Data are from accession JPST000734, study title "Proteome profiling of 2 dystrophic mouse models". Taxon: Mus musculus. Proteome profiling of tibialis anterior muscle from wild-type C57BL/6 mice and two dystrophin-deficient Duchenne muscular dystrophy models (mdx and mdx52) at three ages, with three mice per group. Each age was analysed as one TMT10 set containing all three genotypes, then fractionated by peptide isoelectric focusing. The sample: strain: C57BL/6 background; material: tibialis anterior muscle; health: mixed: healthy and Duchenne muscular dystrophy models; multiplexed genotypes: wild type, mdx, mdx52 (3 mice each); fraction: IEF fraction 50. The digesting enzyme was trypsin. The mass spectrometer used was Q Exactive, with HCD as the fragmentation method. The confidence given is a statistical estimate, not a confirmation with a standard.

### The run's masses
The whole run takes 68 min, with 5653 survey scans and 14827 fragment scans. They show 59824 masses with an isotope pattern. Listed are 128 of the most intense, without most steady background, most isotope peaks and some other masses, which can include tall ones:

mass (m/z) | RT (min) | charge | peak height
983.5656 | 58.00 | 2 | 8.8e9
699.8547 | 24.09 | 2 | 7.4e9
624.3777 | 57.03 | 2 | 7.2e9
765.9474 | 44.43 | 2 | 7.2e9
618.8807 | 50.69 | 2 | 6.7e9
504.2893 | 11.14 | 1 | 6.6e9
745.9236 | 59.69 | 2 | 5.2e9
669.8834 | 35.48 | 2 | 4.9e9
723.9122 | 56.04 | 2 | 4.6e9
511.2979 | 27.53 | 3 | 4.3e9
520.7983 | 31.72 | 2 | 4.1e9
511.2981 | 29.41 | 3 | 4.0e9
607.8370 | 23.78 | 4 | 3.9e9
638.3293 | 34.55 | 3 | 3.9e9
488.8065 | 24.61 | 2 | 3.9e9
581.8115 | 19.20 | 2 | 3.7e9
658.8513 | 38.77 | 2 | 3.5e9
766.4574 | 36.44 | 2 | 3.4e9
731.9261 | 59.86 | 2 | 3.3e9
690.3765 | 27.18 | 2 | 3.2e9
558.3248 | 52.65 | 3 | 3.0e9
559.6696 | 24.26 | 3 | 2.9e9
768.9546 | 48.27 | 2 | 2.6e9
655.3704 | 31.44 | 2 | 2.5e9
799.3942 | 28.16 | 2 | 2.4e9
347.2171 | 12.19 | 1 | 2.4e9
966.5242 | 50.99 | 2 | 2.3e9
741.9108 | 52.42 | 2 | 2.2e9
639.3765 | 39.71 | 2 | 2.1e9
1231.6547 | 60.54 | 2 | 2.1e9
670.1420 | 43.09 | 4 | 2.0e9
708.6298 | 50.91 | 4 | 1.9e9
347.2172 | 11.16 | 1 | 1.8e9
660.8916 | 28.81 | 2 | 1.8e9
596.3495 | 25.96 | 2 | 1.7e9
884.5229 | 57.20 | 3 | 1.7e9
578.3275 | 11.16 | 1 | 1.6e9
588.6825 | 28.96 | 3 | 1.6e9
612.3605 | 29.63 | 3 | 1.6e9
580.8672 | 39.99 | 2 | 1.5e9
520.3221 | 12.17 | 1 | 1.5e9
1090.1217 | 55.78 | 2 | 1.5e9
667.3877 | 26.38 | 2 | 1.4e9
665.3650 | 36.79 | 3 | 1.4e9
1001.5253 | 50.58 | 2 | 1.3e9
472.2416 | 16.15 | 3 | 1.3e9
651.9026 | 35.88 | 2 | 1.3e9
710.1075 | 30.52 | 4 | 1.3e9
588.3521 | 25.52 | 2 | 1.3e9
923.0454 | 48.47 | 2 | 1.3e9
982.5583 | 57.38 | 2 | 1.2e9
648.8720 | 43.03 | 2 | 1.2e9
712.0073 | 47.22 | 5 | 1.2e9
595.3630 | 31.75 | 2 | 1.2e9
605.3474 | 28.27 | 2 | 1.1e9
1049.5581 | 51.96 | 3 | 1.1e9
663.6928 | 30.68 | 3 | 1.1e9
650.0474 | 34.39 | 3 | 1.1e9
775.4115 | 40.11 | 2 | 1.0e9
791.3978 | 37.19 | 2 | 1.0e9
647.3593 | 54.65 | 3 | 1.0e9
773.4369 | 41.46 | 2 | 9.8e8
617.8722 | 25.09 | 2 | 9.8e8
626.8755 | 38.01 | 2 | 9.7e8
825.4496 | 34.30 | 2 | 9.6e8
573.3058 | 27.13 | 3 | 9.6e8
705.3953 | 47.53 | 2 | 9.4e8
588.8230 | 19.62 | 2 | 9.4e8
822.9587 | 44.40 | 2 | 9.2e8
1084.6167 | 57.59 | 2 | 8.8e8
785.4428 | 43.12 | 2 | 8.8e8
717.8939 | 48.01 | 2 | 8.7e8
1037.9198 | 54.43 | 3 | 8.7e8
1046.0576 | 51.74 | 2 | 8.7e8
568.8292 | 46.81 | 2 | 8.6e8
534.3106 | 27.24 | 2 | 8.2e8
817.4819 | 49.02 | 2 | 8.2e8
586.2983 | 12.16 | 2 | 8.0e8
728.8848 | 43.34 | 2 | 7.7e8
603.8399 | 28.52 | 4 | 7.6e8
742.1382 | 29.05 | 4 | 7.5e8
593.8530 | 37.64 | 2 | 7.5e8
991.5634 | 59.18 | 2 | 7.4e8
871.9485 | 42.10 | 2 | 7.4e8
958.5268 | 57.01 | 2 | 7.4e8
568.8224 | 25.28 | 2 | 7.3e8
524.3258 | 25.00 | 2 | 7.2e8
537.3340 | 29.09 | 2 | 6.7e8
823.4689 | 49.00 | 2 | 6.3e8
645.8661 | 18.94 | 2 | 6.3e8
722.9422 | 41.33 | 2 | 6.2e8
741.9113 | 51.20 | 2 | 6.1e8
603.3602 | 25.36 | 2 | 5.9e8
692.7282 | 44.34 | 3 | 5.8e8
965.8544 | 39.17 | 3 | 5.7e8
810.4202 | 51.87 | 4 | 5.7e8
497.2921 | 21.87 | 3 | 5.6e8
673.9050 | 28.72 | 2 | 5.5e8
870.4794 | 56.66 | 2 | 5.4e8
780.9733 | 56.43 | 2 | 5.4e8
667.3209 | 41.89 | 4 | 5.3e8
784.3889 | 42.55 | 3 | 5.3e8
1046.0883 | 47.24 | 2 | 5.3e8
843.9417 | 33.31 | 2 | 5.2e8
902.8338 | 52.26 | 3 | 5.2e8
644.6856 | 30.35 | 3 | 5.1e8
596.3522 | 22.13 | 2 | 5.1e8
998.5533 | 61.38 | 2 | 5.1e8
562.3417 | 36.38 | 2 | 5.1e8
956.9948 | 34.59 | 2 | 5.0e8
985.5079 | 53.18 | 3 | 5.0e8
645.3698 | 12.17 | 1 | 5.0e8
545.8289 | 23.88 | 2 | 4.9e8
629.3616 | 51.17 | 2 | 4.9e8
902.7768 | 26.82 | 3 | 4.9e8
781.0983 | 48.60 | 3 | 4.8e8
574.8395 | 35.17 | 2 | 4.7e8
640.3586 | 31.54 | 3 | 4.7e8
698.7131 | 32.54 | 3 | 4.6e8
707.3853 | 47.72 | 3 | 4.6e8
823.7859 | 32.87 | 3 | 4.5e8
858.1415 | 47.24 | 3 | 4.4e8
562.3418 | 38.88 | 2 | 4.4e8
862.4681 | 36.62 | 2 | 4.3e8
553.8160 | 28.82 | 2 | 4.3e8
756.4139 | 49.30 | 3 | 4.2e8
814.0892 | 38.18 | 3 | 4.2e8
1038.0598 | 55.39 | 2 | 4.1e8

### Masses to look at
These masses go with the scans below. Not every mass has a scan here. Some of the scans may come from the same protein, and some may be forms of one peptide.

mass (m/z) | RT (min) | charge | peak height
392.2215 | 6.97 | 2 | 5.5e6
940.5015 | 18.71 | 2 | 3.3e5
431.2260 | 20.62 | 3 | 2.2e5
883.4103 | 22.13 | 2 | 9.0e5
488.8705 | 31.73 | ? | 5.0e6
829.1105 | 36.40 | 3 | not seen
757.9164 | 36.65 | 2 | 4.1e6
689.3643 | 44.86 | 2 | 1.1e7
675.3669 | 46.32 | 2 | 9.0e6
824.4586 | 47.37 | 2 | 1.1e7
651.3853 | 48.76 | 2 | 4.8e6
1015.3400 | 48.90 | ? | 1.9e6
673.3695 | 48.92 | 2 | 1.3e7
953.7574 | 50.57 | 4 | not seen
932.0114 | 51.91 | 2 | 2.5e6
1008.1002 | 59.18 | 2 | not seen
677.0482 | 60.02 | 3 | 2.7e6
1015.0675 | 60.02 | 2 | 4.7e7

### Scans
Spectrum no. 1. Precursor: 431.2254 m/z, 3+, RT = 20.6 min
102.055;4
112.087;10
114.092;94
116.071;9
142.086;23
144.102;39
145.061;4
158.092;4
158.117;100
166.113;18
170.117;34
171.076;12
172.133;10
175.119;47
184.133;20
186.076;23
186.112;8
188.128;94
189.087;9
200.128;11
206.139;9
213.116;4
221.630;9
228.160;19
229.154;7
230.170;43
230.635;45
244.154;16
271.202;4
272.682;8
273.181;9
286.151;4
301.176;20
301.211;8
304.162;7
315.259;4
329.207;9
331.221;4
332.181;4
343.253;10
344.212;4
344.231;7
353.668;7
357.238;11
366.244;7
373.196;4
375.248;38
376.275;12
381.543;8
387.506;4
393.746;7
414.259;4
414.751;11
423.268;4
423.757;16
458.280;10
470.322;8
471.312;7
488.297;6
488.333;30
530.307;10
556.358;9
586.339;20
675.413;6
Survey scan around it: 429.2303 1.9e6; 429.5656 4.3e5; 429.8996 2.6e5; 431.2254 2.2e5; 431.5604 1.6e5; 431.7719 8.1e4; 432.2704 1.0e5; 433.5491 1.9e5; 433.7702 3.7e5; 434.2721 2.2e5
Peptide matches:
* [+229.1629]-LQDMDERR | fairly high, 95%
Protein: Cdc42-interacting protein 4 (Trip10, Q8CJ53)
Matched peaks:
102.055;4 "imm. E"
112.087;10 "imm. R-NH3"
114.092;94 "?"
116.071;9 "?"
142.086;23 "?"
144.102;39 "?"
145.061;4 "?"
158.092;4 "y1-NH3"
158.117;100 "?"
166.113;18 "y2(2+)"
170.117;34 "?"
171.076;12 "?"
172.133;10 "?"
175.119;47 "y1"
184.133;20 "?"
186.076;23 "?"
186.112;8 "?"
188.128;94 "?"
189.087;9 "?"
200.128;11 "?"
206.139;9 "?"
213.116;4 "?"
221.630;9 "y3-H2O(2+)"
228.160;19 "?"
229.154;7 "?"
230.170;43 "tag ion"
230.635;45 "y3(2+)"
244.154;16 "?"
271.202;4 "?"
272.682;8 "?"
273.181;9 "?"
286.151;4 "?"
301.176;20 "?"
301.211;8 "?"
304.162;7 "?"
315.259;4 "a1"
329.207;9 "?"
331.221;4 "y2"
332.181;4 "?"
343.253;10 "b1"
344.212;4 "?"
344.231;7 "?"
353.668;7 "y5(2+)"
357.238;11 "?"
366.244;7 "?"
373.196;4 "?"
375.248;38 "?"
376.275;12 "?"
381.543;8 "?"
387.506;4 "?"
393.746;7 "?"
414.259;4 "?"
414.751;11 "?"
423.268;4 "?"
423.757;16 "?"
458.280;10 "?"
470.322;8 "?"
471.312;7 "b2"
488.297;6 "?"
488.333;30 "?"
530.307;10 "?"
556.358;9 "?"
586.339;20 "b3"
675.413;6 "?"

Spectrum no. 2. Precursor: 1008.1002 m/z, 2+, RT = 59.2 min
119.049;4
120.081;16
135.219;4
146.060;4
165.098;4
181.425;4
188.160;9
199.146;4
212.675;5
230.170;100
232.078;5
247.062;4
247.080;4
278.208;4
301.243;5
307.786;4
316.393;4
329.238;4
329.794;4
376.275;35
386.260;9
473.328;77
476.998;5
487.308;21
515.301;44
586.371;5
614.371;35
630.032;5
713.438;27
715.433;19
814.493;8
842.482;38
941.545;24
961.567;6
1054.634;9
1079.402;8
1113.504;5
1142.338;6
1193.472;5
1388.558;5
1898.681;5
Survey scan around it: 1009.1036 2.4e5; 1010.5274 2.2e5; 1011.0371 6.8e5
Peptide matches:
* [+229.1629]-VGEVVEVIFVGANPK[+229.1629] | high, 99%
Protein: Neutral ceramidase (Asah2, Q9JHE3)
Matched peaks:
119.049;4 "?"
120.081;16 "imm. F"
135.219;4 "?"
146.060;4 "?"
165.098;4 "?"
181.425;4 "?"
188.160;9 "?"
199.146;4 "int(VV)"
212.675;5 "?"
230.170;100 "tag ion"
232.078;5 "?"
247.062;4 "?"
247.080;4 "?"
278.208;4 "?"
301.243;5 "a1"
307.786;4 "?"
316.393;4 "?"
329.238;4 "b1"
329.794;4 "?"
376.275;35 "y1"
386.260;9 "b2"
473.328;77 "y2"
476.998;5 "?"
487.308;21 "a3"
515.301;44 "b3"
586.371;5 "?"
614.371;35 "b4"
630.032;5 "?"
713.438;27 "b5"
715.433;19 "y5"
814.493;8 "y6"
842.482;38 "b6"
941.545;24 "b7"
961.567;6 "y7"
1054.634;9 "b8"
1079.402;8 "?"
1113.504;5 "?"
1142.338;6 "?"
1193.472;5 "?"
1388.558;5 "?"
1898.681;5 "?"

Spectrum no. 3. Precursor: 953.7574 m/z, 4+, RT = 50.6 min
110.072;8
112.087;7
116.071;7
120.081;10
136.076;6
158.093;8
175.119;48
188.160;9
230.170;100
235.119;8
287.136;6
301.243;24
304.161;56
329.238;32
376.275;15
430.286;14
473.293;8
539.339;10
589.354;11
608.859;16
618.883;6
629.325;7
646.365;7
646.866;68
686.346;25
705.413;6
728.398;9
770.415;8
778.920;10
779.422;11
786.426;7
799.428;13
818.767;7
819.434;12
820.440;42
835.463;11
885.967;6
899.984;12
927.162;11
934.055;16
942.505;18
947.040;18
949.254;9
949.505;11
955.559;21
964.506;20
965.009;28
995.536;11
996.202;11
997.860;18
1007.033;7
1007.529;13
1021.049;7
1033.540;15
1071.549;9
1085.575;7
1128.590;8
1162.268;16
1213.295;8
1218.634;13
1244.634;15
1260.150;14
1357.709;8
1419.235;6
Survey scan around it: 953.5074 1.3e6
Peptide matches:
* [+229.1629]-VTFQDK[+229.1629]DYTIEEIEAGRLPNPHLGPVEER isolated at M+1 | high, 99%
Protein: Dysferlin (Dysf, Q9ESD7)
Matched peaks:
110.072;8 "imm. H"
112.087;7 "imm. R-NH3"
116.071;7 "?"
120.081;10 "imm. F"
136.076;6 "imm. Y"
158.093;8 "y1-NH3"
175.119;48 "y1"
188.160;9 "?"
230.170;100 "tag ion"
235.119;8 "int(PH)"
287.136;6 "y2-NH3"
301.243;24 "a1"
304.161;56 "y2"
329.238;32 "b1"
376.275;15 "?"
430.286;14 "b2"
473.293;8 "int(DK[+229.1629])"
539.339;10 "?"
589.354;11 "b6(2+)"
608.859;16 "?"
618.883;6 "?"
629.325;7 "y5"
646.365;7 "?"
646.866;68 "b7(2+)"
686.346;25 "y6"
705.413;6 "b4"
728.398;9 "b8(2+)"
770.415;8 "b9-NH3(2+)"
778.920;10 "b9(2+)"
779.422;11 "b9(2+) 13C"
786.426;7 "?"
799.428;13 "y7"
818.767;7 "b17(3+)"
819.434;12 "?"
820.440;42 "b5"
835.463;11 "b10(2+)"
885.967;6 "y16(2+)"
899.984;12 "b11(2+)"
927.162;11 "?"
934.055;16 "?"
942.505;18 "y17(2+)"
947.040;18 "?"
949.254;9 "parent-NH3(4+)"
949.505;11 "parent-NH3(4+) 13C"
955.559;21 "?"
964.506;20 "b12(2+)"
965.009;28 "b12(2+) 13C"
995.536;11 "?"
996.202;11 "?"
997.860;18 "y24(3+)"
1007.033;7 "y18(2+)"
1007.529;13 "y18(2+) 13C"
1021.049;7 "b13(2+)"
1033.540;15 "y9"
1071.549;9 "y19(2+)"
1085.575;7 "b14(2+)"
1128.590;8 "?"
1162.268;16 "?"
1213.295;8 "?"
1218.634;13 "b17-H2O(2+)"
1244.634;15 "y11"
1260.150;14 "y22(2+)"
1357.709;8 "?"
1419.235;6 "?"

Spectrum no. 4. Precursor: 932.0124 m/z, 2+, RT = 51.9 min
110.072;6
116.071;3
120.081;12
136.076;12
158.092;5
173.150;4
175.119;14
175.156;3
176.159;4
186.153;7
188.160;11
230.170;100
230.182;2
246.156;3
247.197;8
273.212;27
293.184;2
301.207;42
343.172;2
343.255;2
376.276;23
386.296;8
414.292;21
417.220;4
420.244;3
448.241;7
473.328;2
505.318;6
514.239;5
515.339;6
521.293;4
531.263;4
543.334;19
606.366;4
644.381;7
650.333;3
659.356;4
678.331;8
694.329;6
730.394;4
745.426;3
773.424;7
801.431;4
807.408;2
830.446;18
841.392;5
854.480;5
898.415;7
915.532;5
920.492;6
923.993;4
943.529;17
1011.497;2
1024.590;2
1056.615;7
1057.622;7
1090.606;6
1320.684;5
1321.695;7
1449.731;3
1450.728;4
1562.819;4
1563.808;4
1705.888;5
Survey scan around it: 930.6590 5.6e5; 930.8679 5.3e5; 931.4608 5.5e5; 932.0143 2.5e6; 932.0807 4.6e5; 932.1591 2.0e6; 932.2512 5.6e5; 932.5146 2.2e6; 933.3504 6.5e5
Peptide matches:
* [+229.1629]-ALETEGLLLYNGNAR | high, 99%
Protein: Agrin (Agrn, A2ASQ1)
Matched peaks:
110.072;6 "?"
116.071;3 "?"
120.081;12 "?"
136.076;12 "imm. Y"
158.092;5 "y1-NH3"
173.150;4 "?"
175.119;14 "y1"
175.156;3 "?"
176.159;4 "?"
186.153;7 "?"
188.160;11 "?"
230.170;100 "tag ion"
230.182;2 "?"
246.156;3 "y2"
247.197;8 "?"
273.212;27 "a1"
293.184;2 "?"
301.207;42 "b1"
343.172;2 "y3-NH3"
343.255;2 "?"
376.276;23 "?"
386.296;8 "a2"
414.292;21 "b2"
417.220;4 "y4"
420.244;3 "?"
448.241;7 "?"
473.328;2 "?"
505.318;6 "?"
514.239;5 "y5-NH3"
515.339;6 "a3"
521.293;4 "?"
531.263;4 "y5"
543.334;19 "b3"
606.366;4 "?"
644.381;7 "b4"
650.333;3 "?"
659.356;4 "?"
678.331;8 "?"
694.329;6 "y6"
730.394;4 "?"
745.426;3 "a5"
773.424;7 "b5"
801.431;4 "?"
807.408;2 "y7"
830.446;18 "b6"
841.392;5 "?"
854.480;5 "?"
898.415;7 "?"
915.532;5 "a7"
920.492;6 "y8"
923.993;4 "?"
943.529;17 "b7"
1011.497;2 "?"
1024.590;2 "?"
1056.615;7 "b8"
1057.622;7 "b8 13C"
1090.606;6 "y10"
1320.684;5 "y12"
1321.695;7 "y12 13C"
1449.731;3 "y13"
1450.728;4 "y13 13C"
1562.819;4 "y14"
1563.808;4 "?"
1705.888;5 "?"

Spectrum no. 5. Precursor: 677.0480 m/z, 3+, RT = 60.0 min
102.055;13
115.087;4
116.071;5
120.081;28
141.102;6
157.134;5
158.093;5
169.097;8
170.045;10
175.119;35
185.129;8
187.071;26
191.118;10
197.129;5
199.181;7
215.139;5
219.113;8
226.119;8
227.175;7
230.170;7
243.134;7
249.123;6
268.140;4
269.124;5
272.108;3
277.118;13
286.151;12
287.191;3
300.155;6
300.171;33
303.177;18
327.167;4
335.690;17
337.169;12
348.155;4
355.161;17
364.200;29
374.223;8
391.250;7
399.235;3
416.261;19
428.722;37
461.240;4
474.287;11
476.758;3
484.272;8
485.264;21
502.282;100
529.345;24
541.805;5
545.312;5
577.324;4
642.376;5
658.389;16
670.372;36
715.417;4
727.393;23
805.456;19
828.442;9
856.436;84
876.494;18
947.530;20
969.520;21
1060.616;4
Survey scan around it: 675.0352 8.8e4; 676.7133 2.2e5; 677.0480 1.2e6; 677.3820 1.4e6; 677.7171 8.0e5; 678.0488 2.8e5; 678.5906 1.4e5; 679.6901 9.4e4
Peptide matches:
* [+229.1629]-GSQPAGELLAAFELIQR | high, 99%
Protein: Dysferlin (Dysf, Q9ESD7)
Matched peaks:
102.055;13 "imm. E"
115.087;4 "?"
116.071;5 "?"
120.081;28 "imm. F"
141.102;6 "int(PA-CO)"
157.134;5 "int(LA-CO)"
158.093;5 "y1-NH3"
169.097;8 "int(PA)"
170.045;10 "?"
175.119;35 "y1"
185.129;8 "int(LA)"
187.071;26 "int(GE)"
191.118;10 "int(AF-CO)"
197.129;5 "?"
199.181;7 "int(LL-CO)"
215.139;5 "int(EL-CO)"
219.113;8 "int(AF)"
226.119;8 "int(QP)"
227.175;7 "int(LL)"
230.170;7 "tag ion"
243.134;7 "int(EL)"
249.123;6 "int(FE-CO)"
268.140;4 "?"
269.124;5 "?"
272.108;3 "?"
277.118;13 "int(FE)"
286.151;12 "y2-NH3"
287.191;3 "b1"
300.155;6 "int(GEL)"
300.171;33 "?"
303.177;18 "y2"
327.167;4 "?"
335.690;17 "?"
337.169;12 "?"
348.155;4 "int(AFE)"
355.161;17 "int(PAGE)"
364.200;29 "?"
374.223;8 "b2"
391.250;7 "?"
399.235;3 "y3-NH3"
416.261;19 "y3"
428.722;37 "?"
461.240;4 "int(AFEL)"
474.287;11 "a3"
476.758;3 "?"
484.272;8 "b3-H2O"
485.264;21 "?"
502.282;100 "b3"
529.345;24 "y4"
541.805;5 "?"
545.312;5 "?"
577.324;4 "?"
642.376;5 "a5"
658.389;16 "y5"
670.372;36 "b5"
715.417;4 "?"
727.393;23 "b6"
805.456;19 "y6"
828.442;9 "a7"
856.436;84 "b7"
876.494;18 "y7"
947.530;20 "y8"
969.520;21 "b8"
1060.616;4 "y9"

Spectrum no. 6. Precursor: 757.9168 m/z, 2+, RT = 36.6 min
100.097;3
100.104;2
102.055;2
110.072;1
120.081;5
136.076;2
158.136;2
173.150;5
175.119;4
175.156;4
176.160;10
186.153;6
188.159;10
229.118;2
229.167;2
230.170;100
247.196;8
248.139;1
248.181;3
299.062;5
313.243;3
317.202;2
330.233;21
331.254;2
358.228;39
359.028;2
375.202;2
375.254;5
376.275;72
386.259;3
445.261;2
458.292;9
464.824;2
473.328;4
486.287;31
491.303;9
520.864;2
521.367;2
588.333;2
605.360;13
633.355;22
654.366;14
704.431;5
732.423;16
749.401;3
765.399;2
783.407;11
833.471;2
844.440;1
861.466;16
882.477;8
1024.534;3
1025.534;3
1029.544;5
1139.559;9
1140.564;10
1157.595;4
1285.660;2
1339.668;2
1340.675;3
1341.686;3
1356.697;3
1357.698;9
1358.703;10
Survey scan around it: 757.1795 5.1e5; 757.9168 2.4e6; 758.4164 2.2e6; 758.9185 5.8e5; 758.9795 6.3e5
Peptide matches:
* [+229.1629]-QQFVEYDK[+229.1629] | high, 99%
Protein: Reticulocalbin-2 (Rcn2, Q8BP92)
Matched peaks:
100.097;3 "?"
100.104;2 "?"
102.055;2 "imm. E"
110.072;1 "?"
120.081;5 "imm. F"
136.076;2 "imm. Y"
158.136;2 "?"
173.150;5 "?"
175.119;4 "?"
175.156;4 "?"
176.160;10 "?"
186.153;6 "?"
188.159;10 "?"
229.118;2 "int(VE)"
229.167;2 "?"
230.170;100 "tag ion"
247.196;8 "?"
248.139;1 "?"
248.181;3 "?"
299.062;5 "?"
313.243;3 "?"
317.202;2 "?"
330.233;21 "a1"
331.254;2 "?"
358.228;39 "b1"
359.028;2 "?"
375.202;2 "int(QFV)"
375.254;5 "?"
376.275;72 "y1"
386.259;3 "?"
445.261;2 "?"
458.292;9 "a2"
464.824;2 "?"
473.328;4 "?"
486.287;31 "b2"
491.303;9 "y2"
520.864;2 "?"
521.367;2 "?"
588.333;2 "?"
605.360;13 "a3"
633.355;22 "b3"
654.366;14 "y3"
704.431;5 "a4"
732.423;16 "b4"
749.401;3 "parent-NH3(2+)"
765.399;2 "y4-H2O"
783.407;11 "y4"
833.471;2 "a5"
844.440;1 "b5-NH3"
861.466;16 "b5"
882.477;8 "y5"
1024.534;3 "b6"
1025.534;3 "b6 13C"
1029.544;5 "y6"
1139.559;9 "b7"
1140.564;10 "b7 13C"
1157.595;4 "y7"
1285.660;2 "?"
1339.668;2 "?"
1340.675;3 "?"
1341.686;3 "?"
1356.697;3 "?"
1357.698;9 "?"
1358.703;10 "?"

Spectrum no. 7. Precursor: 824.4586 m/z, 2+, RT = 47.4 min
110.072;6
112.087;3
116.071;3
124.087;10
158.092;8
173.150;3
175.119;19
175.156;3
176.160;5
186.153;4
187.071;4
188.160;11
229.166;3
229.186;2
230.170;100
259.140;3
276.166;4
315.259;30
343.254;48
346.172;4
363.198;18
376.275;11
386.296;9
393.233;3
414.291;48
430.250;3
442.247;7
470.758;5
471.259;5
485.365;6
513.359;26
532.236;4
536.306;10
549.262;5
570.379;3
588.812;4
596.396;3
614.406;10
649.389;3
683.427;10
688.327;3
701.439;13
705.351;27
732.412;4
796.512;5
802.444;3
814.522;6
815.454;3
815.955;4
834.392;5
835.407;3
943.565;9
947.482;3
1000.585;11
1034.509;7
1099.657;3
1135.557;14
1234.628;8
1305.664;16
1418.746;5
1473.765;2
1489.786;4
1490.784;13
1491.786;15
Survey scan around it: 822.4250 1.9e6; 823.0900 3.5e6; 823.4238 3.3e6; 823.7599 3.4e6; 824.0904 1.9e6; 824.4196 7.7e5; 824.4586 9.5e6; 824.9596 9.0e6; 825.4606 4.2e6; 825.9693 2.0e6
Peptide matches:
* [+229.1629]-LAVTSLEGVGESTR | high, 99%
Protein: NADPH:adrenodoxin oxidoreductase, mitochondrial (Fdxr, Q61578)
Matched peaks:
110.072;6 "?"
112.087;3 "imm. R-NH3"
116.071;3 "?"
124.087;10 "?"
158.092;8 "y1-NH3"
173.150;3 "?"
175.119;19 "y1"
175.156;3 "?"
176.160;5 "?"
186.153;4 "?"
187.071;4 "int(EG)"
188.160;11 "?"
229.166;3 "?"
229.186;2 "?"
230.170;100 "tag ion"
259.140;3 "y2-NH3"
276.166;4 "y2"
315.259;30 "a1"
343.254;48 "b1"
346.172;4 "y3-NH3"
363.198;18 "y3"
376.275;11 "?"
386.296;9 "a2"
393.233;3 "?"
414.291;48 "b2"
430.250;3 "?"
442.247;7 "?"
470.758;5 "?"
471.259;5 "?"
485.365;6 "a3"
513.359;26 "b3"
532.236;4 "y5-NH3"
536.306;10 "?"
549.262;5 "y5"
570.379;3 "?"
588.812;4 "?"
596.396;3 "b4-H2O"
614.406;10 "b4"
649.389;3 "?"
683.427;10 "b5-H2O"
688.327;3 "y7-NH3"
701.439;13 "b5"
705.351;27 "y7"
732.412;4 "?"
796.512;5 "b6-H2O"
802.444;3 "?"
814.522;6 "b6"
815.454;3 "parent-H2O(2+)"
815.955;4 "parent-H2O(2+) 13C"
834.392;5 "y8"
835.407;3 "?"
943.565;9 "b7"
947.482;3 "y9"
1000.585;11 "b8"
1034.509;7 "y10"
1099.657;3 "b9"
1135.557;14 "y11"
1234.628;8 "y12"
1305.664;16 "y13"
1418.746;5 "?"
1473.765;2 "?"
1489.786;4 "?"
1490.784;13 "?"
1491.786;15 "?"

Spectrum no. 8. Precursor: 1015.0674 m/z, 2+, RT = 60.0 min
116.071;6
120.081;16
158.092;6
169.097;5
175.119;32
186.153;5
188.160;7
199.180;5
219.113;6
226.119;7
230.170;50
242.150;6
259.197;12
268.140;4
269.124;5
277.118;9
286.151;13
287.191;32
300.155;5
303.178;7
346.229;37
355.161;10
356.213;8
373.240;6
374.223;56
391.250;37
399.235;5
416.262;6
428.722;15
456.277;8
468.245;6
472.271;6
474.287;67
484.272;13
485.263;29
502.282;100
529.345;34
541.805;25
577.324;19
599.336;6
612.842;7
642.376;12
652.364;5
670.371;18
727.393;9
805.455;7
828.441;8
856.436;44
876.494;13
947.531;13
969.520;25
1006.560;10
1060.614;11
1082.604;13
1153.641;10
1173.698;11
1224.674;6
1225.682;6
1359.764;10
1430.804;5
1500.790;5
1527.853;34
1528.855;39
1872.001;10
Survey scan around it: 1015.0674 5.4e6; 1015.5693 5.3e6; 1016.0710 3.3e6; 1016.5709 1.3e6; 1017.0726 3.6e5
The same neutral mass as scan 5, in a different charge state and at about the same time. Recurring here: that scan's y1, y2, y3, y4, y6, y7, y8 and y9.
Peptide matches:
* [+229.1629]-GSQPAGELLAAFELIQR | high, 99%
Protein: Dysferlin (Dysf, Q9ESD7)
Matched peaks:
116.071;6 "?"
120.081;16 "imm. F"
158.092;6 "y1-NH3"
169.097;5 "int(PA)"
175.119;32 "y1"
186.153;5 "?"
188.160;7 "?"
199.180;5 "?"
219.113;6 "int(AF)"
226.119;7 "int(QP)"
230.170;50 "tag ion"
242.150;6 "int(IQ)"
259.197;12 "a1"
268.140;4 "?"
269.124;5 "?"
277.118;9 "int(FE)"
286.151;13 "y2-NH3"
287.191;32 "b1"
300.155;5 "int(GEL)"
303.178;7 "y2"
346.229;37 "a2"
355.161;10 "int(PAGE)"
356.213;8 "b2-H2O"
373.240;6 "?"
374.223;56 "b2"
391.250;37 "?"
399.235;5 "y3-NH3"
416.262;6 "y3"
428.722;15 "?"
456.277;8 "?"
468.245;6 "int(PAGEL)"
472.271;6 "?"
474.287;67 "a3"
484.272;13 "b3-H2O"
485.263;29 "?"
502.282;100 "b3"
529.345;34 "y4"
541.805;25 "?"
577.324;19 "?"
599.336;6 "b4"
612.842;7 "?"
642.376;12 "a5"
652.364;5 "b5-H2O"
670.371;18 "b5"
727.393;9 "b6"
805.455;7 "y6"
828.441;8 "a7"
856.436;44 "b7"
876.494;13 "y7"
947.531;13 "y8"
969.520;25 "b8"
1006.560;10 "parent-NH3(2+)"
1060.614;11 "y9"
1082.604;13 "b9"
1153.641;10 "b10"
1173.698;11 "y10"
1224.674;6 "b11"
1225.682;6 "b11 13C"
1359.764;10 "y12"
1430.804;5 "y13"
1500.790;5 "b13"
1527.853;34 "y14"
1528.855;39 "y14 13C"
1872.001;10 "?"

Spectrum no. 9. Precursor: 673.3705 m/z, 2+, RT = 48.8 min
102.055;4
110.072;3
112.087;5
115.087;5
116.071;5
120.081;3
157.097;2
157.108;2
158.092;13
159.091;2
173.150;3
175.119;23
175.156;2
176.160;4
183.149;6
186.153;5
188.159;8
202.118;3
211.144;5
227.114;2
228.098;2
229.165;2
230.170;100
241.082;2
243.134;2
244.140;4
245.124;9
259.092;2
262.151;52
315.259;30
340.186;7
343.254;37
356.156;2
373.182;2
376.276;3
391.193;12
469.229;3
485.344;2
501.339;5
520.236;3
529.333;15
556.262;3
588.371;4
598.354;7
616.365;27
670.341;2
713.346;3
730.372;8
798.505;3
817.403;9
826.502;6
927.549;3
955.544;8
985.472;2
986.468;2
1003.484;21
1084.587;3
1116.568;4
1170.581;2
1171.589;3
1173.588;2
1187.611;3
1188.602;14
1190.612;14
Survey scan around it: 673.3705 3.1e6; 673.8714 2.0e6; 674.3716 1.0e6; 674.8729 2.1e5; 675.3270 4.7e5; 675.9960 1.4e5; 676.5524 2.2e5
Peptide matches:
* [+229.1629]-IWSPLEESR | high, 99%
Protein: DDB1- and CUL4-associated factor 6 (Dcaf6, Q9DC22)
Matched peaks:
102.055;4 "imm. E"
110.072;3 "?"
112.087;5 "imm. R-NH3"
115.087;5 "?"
116.071;5 "?"
120.081;3 "?"
157.097;2 "?"
157.108;2 "y1-H2O"
158.092;13 "y1-NH3"
159.091;2 "imm. W"
173.150;3 "?"
175.119;23 "y1"
175.156;2 "?"
176.160;4 "?"
183.149;6 "int(PL-CO)"
186.153;5 "?"
188.159;8 "?"
202.118;3 "?"
211.144;5 "int(PL)"
227.114;2 "?"
228.098;2 "?"
229.165;2 "?"
230.170;100 "tag ion"
241.082;2 "int(EE-H2O)"
243.134;2 "int(LE)"
244.140;4 "y2-H2O"
245.124;9 "y2-NH3"
259.092;2 "int(EE)"
262.151;52 "y2"
315.259;30 "a1"
340.186;7 "int(PLE)"
343.254;37 "b1"
356.156;2 "?"
373.182;2 "y3-H2O"
376.276;3 "?"
391.193;12 "y3"
469.229;3 "int(PLEE)"
485.344;2 "?"
501.339;5 "a2"
520.236;3 "y4"
529.333;15 "b2"
556.262;3 "int(PLEES)"
588.371;4 "a3"
598.354;7 "b3-H2O"
616.365;27 "b3"
670.341;2 "?"
713.346;3 "y6-NH3"
730.372;8 "y6"
798.505;3 "a5"
817.403;9 "y7"
826.502;6 "b5"
927.549;3 "a6"
955.544;8 "b6"
985.472;2 "y8-H2O"
986.468;2 "?"
1003.484;21 "y8"
1084.587;3 "b7"
1116.568;4 "?"
1170.581;2 "?"
1171.589;3 "?"
1173.588;2 "?"
1187.611;3 "?"
1188.602;14 "?"
1190.612;14 "?"

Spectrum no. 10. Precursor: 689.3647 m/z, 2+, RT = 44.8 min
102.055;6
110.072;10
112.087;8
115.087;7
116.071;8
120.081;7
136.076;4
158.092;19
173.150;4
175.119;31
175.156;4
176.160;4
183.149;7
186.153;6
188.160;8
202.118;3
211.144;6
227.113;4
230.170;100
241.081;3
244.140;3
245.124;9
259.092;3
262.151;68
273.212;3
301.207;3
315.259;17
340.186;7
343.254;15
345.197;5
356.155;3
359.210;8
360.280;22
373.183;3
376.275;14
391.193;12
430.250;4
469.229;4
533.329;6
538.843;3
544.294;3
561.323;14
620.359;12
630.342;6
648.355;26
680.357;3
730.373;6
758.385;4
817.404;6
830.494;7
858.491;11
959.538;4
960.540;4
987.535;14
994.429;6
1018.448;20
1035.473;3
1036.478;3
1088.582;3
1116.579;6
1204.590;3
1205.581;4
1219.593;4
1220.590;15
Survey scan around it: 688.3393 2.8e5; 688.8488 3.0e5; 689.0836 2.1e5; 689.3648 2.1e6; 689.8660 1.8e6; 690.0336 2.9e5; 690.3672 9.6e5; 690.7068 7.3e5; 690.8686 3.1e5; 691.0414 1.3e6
Against scan 9, the neutral mass is about 31.99 Da heavier. Recurring here: that scan's b1, y1, y2, y3, y6 and y7. Moved by the same mass: scan 9's b2 to 561.323, b3 to 648.355, b5 to 858.491, b6 to 987.535, b7 to 1116.579.
Peptide matches:
* [+229.1629]-IW[+31.9898]SPLEESR | fairly high, 90%
Protein: DDB1- and CUL4-associated factor 6 (Dcaf6, Q9DC22)
Matched peaks:
102.055;6 "imm. E"
110.072;10 "?"
112.087;8 "imm. R-NH3"
115.087;7 "?"
116.071;8 "?"
120.081;7 "?"
136.076;4 "?"
158.092;19 "y1-NH3"
173.150;4 "?"
175.119;31 "y1"
175.156;4 "?"
176.160;4 "?"
183.149;7 "int(PL-CO)"
186.153;6 "?"
188.160;8 "?"
202.118;3 "?"
211.144;6 "int(PL)"
227.113;4 "?"
230.170;100 "tag ion"
241.081;3 "int(EE-H2O)"
244.140;3 "y2-H2O"
245.124;9 "y2-NH3"
259.092;3 "int(EE)"
262.151;68 "y2"
273.212;3 "?"
301.207;3 "?"
315.259;17 "a1"
340.186;7 "int(PLE)"
343.254;15 "b1"
345.197;5 "?"
356.155;3 "?"
359.210;8 "?"
360.280;22 "?"
373.183;3 "y3-H2O"
376.275;14 "?"
391.193;12 "y3"
430.250;4 "?"
469.229;4 "int(PLEE)"
533.329;6 "a2"
538.843;3 "?"
544.294;3 "?"
561.323;14 "b2"
620.359;12 "a3"
630.342;6 "b3-H2O"
648.355;26 "b3"
680.357;3 "parent-H2O(2+)"
730.373;6 "y6"
758.385;4 "?"
817.404;6 "y7"
830.494;7 "a5"
858.491;11 "b5"
959.538;4 "a6"
960.540;4 "a6 13C"
987.535;14 "b6"
994.429;6 "?"
1018.448;20 "y8-NH3"
1035.473;3 "y8"
1036.478;3 "y8 13C"
1088.582;3 "a7"
1116.579;6 "b7"
1204.590;3 "?"
1205.581;4 "?"
1219.593;4 "?"
1220.590;15 "?"

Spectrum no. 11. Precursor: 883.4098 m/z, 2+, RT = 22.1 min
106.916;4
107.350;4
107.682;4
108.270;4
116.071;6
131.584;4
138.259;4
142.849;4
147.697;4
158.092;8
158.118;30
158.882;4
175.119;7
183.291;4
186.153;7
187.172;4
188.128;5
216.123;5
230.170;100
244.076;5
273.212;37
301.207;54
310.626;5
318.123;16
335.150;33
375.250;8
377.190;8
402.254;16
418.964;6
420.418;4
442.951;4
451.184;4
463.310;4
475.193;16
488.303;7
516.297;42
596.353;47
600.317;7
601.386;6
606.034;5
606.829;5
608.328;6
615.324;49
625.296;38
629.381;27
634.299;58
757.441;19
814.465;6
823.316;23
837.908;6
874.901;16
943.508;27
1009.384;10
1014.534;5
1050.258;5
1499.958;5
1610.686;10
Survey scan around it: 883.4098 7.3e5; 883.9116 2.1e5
Peptide matches:
* [+229.1629]-ATNLQGEAQC[+57.0215]EC[+57.0215]R | high, 99%
Protein: Myosin-binding protein C, cardiac-type (Mybpc3, O70468)
Matched peaks:
106.916;4 "?"
107.350;4 "?"
107.682;4 "?"
108.270;4 "?"
116.071;6 "?"
131.584;4 "?"
138.259;4 "?"
142.849;4 "?"
147.697;4 "?"
158.092;8 "y1-NH3"
158.118;30 "?"
158.882;4 "?"
175.119;7 "y1"
183.291;4 "?"
186.153;7 "?"
187.172;4 "?"
188.128;5 "?"
216.123;5 "?"
230.170;100 "tag ion"
244.076;5 "?"
273.212;37 "a1"
301.207;54 "b1"
310.626;5 "?"
318.123;16 "y2-NH3"
335.150;33 "y2"
375.250;8 "?"
377.190;8 "?"
402.254;16 "b2"
418.964;6 "?"
420.418;4 "?"
442.951;4 "?"
451.184;4 "?"
463.310;4 "?"
475.193;16 "?"
488.303;7 "a3"
516.297;42 "b3"
596.353;47 "?"
600.317;7 "?"
601.386;6 "a4"
606.034;5 "?"
606.829;5 "?"
608.328;6 "?"
615.324;49 "?"
625.296;38 "?"
629.381;27 "b4"
634.299;58 "?"
757.441;19 "b5"
814.465;6 "b6"
823.316;23 "y6"
837.908;6 "?"
874.901;16 "parent-NH3(2+)"
943.508;27 "b7"
1009.384;10 "y8"
1014.534;5 "b8"
1050.258;5 "?"
1499.958;5 "?"
1610.686;10 "?"

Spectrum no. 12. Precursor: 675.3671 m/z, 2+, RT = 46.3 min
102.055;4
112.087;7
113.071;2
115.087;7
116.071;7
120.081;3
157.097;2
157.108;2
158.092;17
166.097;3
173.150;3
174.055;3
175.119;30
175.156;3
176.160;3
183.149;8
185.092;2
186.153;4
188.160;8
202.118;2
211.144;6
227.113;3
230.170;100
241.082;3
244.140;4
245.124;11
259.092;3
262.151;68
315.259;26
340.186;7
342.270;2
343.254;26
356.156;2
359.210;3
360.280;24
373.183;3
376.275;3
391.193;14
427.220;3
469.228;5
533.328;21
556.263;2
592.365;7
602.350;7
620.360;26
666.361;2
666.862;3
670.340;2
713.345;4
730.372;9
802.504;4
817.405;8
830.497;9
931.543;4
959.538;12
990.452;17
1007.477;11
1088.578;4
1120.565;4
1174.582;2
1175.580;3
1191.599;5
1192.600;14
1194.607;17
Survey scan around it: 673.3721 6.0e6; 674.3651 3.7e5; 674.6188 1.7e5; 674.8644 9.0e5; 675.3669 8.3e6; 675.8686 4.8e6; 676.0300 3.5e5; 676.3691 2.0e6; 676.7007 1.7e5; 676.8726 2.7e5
Compared with scan 9, the neutral mass is about 3.99 Da heavier. Shared peaks include that scan's b1, y1, y2, y3, y6 and y7. Shifted by that mass: that scan's b2 to 533.328, b3 to 620.360, b5 to 830.497, b6 to 959.538, b7 to 1088.578.
Peptide matches:
* [+229.1629]-IW[+3.9949]SPLEESR | fairly high, 90%
Protein: DDB1- and CUL4-associated factor 6 (Dcaf6, Q9DC22)
Matched peaks:
102.055;4 "imm. E"
112.087;7 "imm. R-NH3"
113.071;2 "?"
115.087;7 "?"
116.071;7 "?"
120.081;3 "?"
157.097;2 "int(SP-CO)"
157.108;2 "y1-H2O"
158.092;17 "y1-NH3"
166.097;3 "?"
173.150;3 "?"
174.055;3 "?"
175.119;30 "y1"
175.156;3 "?"
176.160;3 "?"
183.149;8 "int(PL-CO)"
185.092;2 "int(SP)"
186.153;4 "?"
188.160;8 "?"
202.118;2 "?"
211.144;6 "int(PL)"
227.113;3 "?"
230.170;100 "tag ion"
241.082;3 "int(EE-H2O)"
244.140;4 "y2-H2O"
245.124;11 "y2-NH3"
259.092;3 "int(EE)"
262.151;68 "y2"
315.259;26 "a1"
340.186;7 "int(PLE)"
342.270;2 "?"
343.254;26 "b1"
356.156;2 "?"
359.210;3 "?"
360.280;24 "?"
373.183;3 "y3-H2O"
376.275;3 "?"
391.193;14 "y3"
427.220;3 "int(SPLE)"
469.228;5 "int(PLEE)"
533.328;21 "b2"
556.263;2 "int(PLEES)"
592.365;7 "a3"
602.350;7 "b3-H2O"
620.360;26 "b3"
666.361;2 "parent-H2O(2+)"
666.862;3 "parent-H2O(2+) 13C"
670.340;2 "?"
713.345;4 "y6-NH3"
730.372;9 "y6"
802.504;4 "a5"
817.405;8 "y7"
830.497;9 "b5"
931.543;4 "a6"
959.538;12 "b6"
990.452;17 "y8-NH3"
1007.477;11 "y8"
1088.578;4 "b7"
1120.565;4 "?"
1174.582;2 "?"
1175.580;3 "?"
1191.599;5 "?"
1192.600;14 "?"
1194.607;17 "?"

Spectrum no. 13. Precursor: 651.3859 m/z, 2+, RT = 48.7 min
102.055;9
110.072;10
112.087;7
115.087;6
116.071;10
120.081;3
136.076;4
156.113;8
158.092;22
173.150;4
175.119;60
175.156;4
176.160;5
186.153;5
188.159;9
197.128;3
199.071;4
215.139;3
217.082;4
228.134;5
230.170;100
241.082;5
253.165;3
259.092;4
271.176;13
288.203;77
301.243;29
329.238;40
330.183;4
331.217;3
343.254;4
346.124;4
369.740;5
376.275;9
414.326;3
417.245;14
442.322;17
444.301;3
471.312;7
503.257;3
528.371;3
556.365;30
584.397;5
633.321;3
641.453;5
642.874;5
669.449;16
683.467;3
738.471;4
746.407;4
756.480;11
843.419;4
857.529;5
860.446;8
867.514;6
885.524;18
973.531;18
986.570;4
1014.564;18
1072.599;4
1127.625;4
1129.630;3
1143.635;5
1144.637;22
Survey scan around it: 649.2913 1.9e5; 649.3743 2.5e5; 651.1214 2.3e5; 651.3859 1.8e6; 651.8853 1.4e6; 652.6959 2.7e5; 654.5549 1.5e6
Peptide matches:
* [+229.1629]-VLNLSEELR | high, 99%
Protein: Disheveled-associated activator of morphogenesis 1 (Daam1, Q8BPM0)
Matched peaks:
102.055;9 "imm. E"
110.072;10 "?"
112.087;7 "imm. R-NH3"
115.087;6 "?"
116.071;10 "?"
120.081;3 "?"
136.076;4 "?"
156.113;8 "?"
158.092;22 "y1-NH3"
173.150;4 "?"
175.119;60 "y1"
175.156;4 "?"
176.160;5 "?"
186.153;5 "?"
188.159;9 "?"
197.128;3 "?"
199.071;4 "int(SE-H2O)"
215.139;3 "?"
217.082;4 "int(SE)"
228.134;5 "int(LN)"
230.170;100 "tag ion"
241.082;5 "int(EE-H2O)"
253.165;3 "?"
259.092;4 "int(EE)"
271.176;13 "y2-NH3"
288.203;77 "y2"
301.243;29 "a1"
329.238;40 "b1"
330.183;4 "?"
331.217;3 "?"
343.254;4 "?"
346.124;4 "int(SEE)"
369.740;5 "?"
376.275;9 "?"
414.326;3 "a2"
417.245;14 "y3"
442.322;17 "b2"
444.301;3 "?"
471.312;7 "?"
503.257;3 "?"
528.371;3 "a3"
556.365;30 "b3"
584.397;5 "?"
633.321;3 "y5"
641.453;5 "a4"
642.874;5 "parent-NH3(2+)"
669.449;16 "b4"
683.467;3 "?"
738.471;4 "b5-H2O"
746.407;4 "y6"
756.480;11 "b5"
843.419;4 "y7-NH3"
857.529;5 "a6"
860.446;8 "y7"
867.514;6 "b6-H2O"
885.524;18 "b6"
973.531;18 "y8"
986.570;4 "a7"
1014.564;18 "b7"
1072.599;4 "?"
1127.625;4 "?"
1129.630;3 "?"
1143.635;5 "?"
1144.637;22 "?"

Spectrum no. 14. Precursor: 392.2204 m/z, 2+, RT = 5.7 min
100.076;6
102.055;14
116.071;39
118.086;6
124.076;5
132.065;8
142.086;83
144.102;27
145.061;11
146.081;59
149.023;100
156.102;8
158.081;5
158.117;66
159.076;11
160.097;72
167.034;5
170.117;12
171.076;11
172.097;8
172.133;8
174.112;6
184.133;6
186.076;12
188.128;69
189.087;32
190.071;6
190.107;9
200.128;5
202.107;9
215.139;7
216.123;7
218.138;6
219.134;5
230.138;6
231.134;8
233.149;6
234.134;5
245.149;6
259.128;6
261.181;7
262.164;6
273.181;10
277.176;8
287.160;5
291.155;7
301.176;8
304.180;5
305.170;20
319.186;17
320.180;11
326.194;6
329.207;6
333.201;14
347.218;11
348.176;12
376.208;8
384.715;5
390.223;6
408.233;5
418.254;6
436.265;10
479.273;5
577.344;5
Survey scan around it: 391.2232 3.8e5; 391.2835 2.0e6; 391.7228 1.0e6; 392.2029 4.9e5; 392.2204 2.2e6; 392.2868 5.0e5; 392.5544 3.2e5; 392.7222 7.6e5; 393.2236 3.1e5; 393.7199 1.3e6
Peptide matches: unassigned

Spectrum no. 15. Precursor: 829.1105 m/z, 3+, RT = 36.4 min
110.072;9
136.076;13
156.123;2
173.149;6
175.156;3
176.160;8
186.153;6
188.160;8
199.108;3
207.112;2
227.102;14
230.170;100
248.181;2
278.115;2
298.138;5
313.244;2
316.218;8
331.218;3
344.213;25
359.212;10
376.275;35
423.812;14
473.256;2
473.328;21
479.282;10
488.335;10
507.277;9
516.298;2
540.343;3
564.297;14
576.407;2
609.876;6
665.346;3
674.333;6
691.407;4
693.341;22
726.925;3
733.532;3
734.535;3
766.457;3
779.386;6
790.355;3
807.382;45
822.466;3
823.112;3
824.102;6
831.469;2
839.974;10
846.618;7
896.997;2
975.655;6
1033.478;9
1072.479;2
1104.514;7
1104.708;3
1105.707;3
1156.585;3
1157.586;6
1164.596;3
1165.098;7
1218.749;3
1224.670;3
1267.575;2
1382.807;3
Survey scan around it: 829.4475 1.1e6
Peptide matches:
* [+229.1629]-NYGENPEAYNEELK[+229.1629]K[+229.1629] | high, 99%
Protein: Tyrosine-protein phosphatase non-receptor type 23 (Ptpn23, Q6PB44)
Matched peaks:
110.072;9 "?"
136.076;13 "imm. Y"
156.123;2 "?"
173.149;6 "?"
175.156;3 "?"
176.160;8 "?"
186.153;6 "?"
188.160;8 "?"
199.108;3 "int(PE-CO)"
207.112;2 "?"
227.102;14 "int(PE)"
230.170;100 "tag ion"
248.181;2 "?"
278.115;2 "int(YN)"
298.138;5 "int(PEA)"
313.244;2 "?"
316.218;8 "a1"
331.218;3 "?"
344.213;25 "b1"
359.212;10 "?"
376.275;35 "y1"
423.812;14 "y3(2+)"
473.256;2 "?"
473.328;21 "?"
479.282;10 "a2"
488.335;10 "y4(2+)"
507.277;9 "b2"
516.298;2 "?"
540.343;3 "?"
564.297;14 "b3"
576.407;2 "?"
609.876;6 "y6(2+)"
665.346;3 "a4"
674.333;6 "?"
691.407;4 "y7(2+)"
693.341;22 "b4"
726.925;3 "y8(2+)"
733.532;3 "y2"
734.535;3 "?"
766.457;3 "?"
779.386;6 "a5"
790.355;3 "b5-NH3"
807.382;45 "b5"
822.466;3 "?"
823.112;3 "parent-H2O(3+)"
824.102;6 "?"
831.469;2 "y10-NH3(2+)"
839.974;10 "y10(2+)"
846.618;7 "y3"
896.997;2 "y11(2+)"
975.655;6 "y4"
1033.478;9 "b7"
1072.479;2 "?"
1104.514;7 "b8"
1104.708;3 "y5"
1105.707;3 "y5 13C"
1156.585;3 "?"
1157.586;6 "?"
1164.596;3 "?"
1165.098;7 "?"
1218.749;3 "y6"
1224.670;3 "?"
1267.575;2 "b9"
1382.807;3 "?"

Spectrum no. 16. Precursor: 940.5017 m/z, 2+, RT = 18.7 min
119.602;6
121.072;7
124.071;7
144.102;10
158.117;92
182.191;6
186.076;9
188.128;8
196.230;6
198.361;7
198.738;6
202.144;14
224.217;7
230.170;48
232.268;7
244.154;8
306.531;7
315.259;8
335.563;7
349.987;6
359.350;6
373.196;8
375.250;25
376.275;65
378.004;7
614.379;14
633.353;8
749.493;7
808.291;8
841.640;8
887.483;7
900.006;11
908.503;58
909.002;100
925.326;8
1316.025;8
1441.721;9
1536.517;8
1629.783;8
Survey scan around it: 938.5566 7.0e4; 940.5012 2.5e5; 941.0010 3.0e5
Peptide matches: none found

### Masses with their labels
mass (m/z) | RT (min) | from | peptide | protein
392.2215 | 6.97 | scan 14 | no label | -
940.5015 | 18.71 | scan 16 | no label | -
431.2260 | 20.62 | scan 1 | [+229.1629]-LQDMDERR | Trip10
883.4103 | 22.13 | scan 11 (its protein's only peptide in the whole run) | [+229.1629]-ATNLQGEAQC[+57.0215]EC[+57.0215]R | Mybpc3 (rests on one peptide)
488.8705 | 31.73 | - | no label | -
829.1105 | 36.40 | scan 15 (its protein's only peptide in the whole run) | [+229.1629]-NYGENPEAYNEELK[+229.1629]K[+229.1629] | Ptpn23 (rests on one peptide)
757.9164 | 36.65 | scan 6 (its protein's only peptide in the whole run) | [+229.1629]-QQFVEYDK[+229.1629] | Rcn2 (rests on one peptide)
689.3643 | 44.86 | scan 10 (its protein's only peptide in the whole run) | [+229.1629]-IW[+31.9898]SPLEESR | Dcaf6 (rests on one peptide)
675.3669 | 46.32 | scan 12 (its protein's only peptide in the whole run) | [+229.1629]-IW[+3.9949]SPLEESR | Dcaf6 (rests on one peptide)
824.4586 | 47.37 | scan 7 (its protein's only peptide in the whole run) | [+229.1629]-LAVTSLEGVGESTR | Fdxr (rests on one peptide)
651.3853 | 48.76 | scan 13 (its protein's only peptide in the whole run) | [+229.1629]-VLNLSEELR | Daam1 (rests on one peptide)
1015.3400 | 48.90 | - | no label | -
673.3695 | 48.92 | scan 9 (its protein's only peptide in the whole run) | [+229.1629]-IWSPLEESR | Dcaf6 (rests on one peptide)
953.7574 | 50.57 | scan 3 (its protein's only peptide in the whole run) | [+229.1629]-VTFQDK[+229.1629]DYTIEEIEAGRLPNPHLGPVEER isolated at M+1 | Dysf (rests on one peptide)
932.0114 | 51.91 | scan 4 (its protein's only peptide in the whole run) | [+229.1629]-ALETEGLLLYNGNAR | Agrn (rests on one peptide)
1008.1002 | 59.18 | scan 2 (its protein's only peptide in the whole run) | [+229.1629]-VGEVVEVIFVGANPK[+229.1629] | Asah2 (rests on one peptide)
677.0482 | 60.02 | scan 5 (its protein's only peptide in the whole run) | [+229.1629]-GSQPAGELLAAFELIQR | Dysf (rests on one peptide)
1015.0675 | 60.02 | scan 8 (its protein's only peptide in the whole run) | [+229.1629]-GSQPAGELLAAFELIQR | Dysf (rests on one peptide)

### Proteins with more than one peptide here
- Scans 3, 5 and 8: 2 peptides of Dysferlin (Dysf, Q9ESD7). These scans cover residues 1273-1289 and 1731-1759 of its 2090 residues.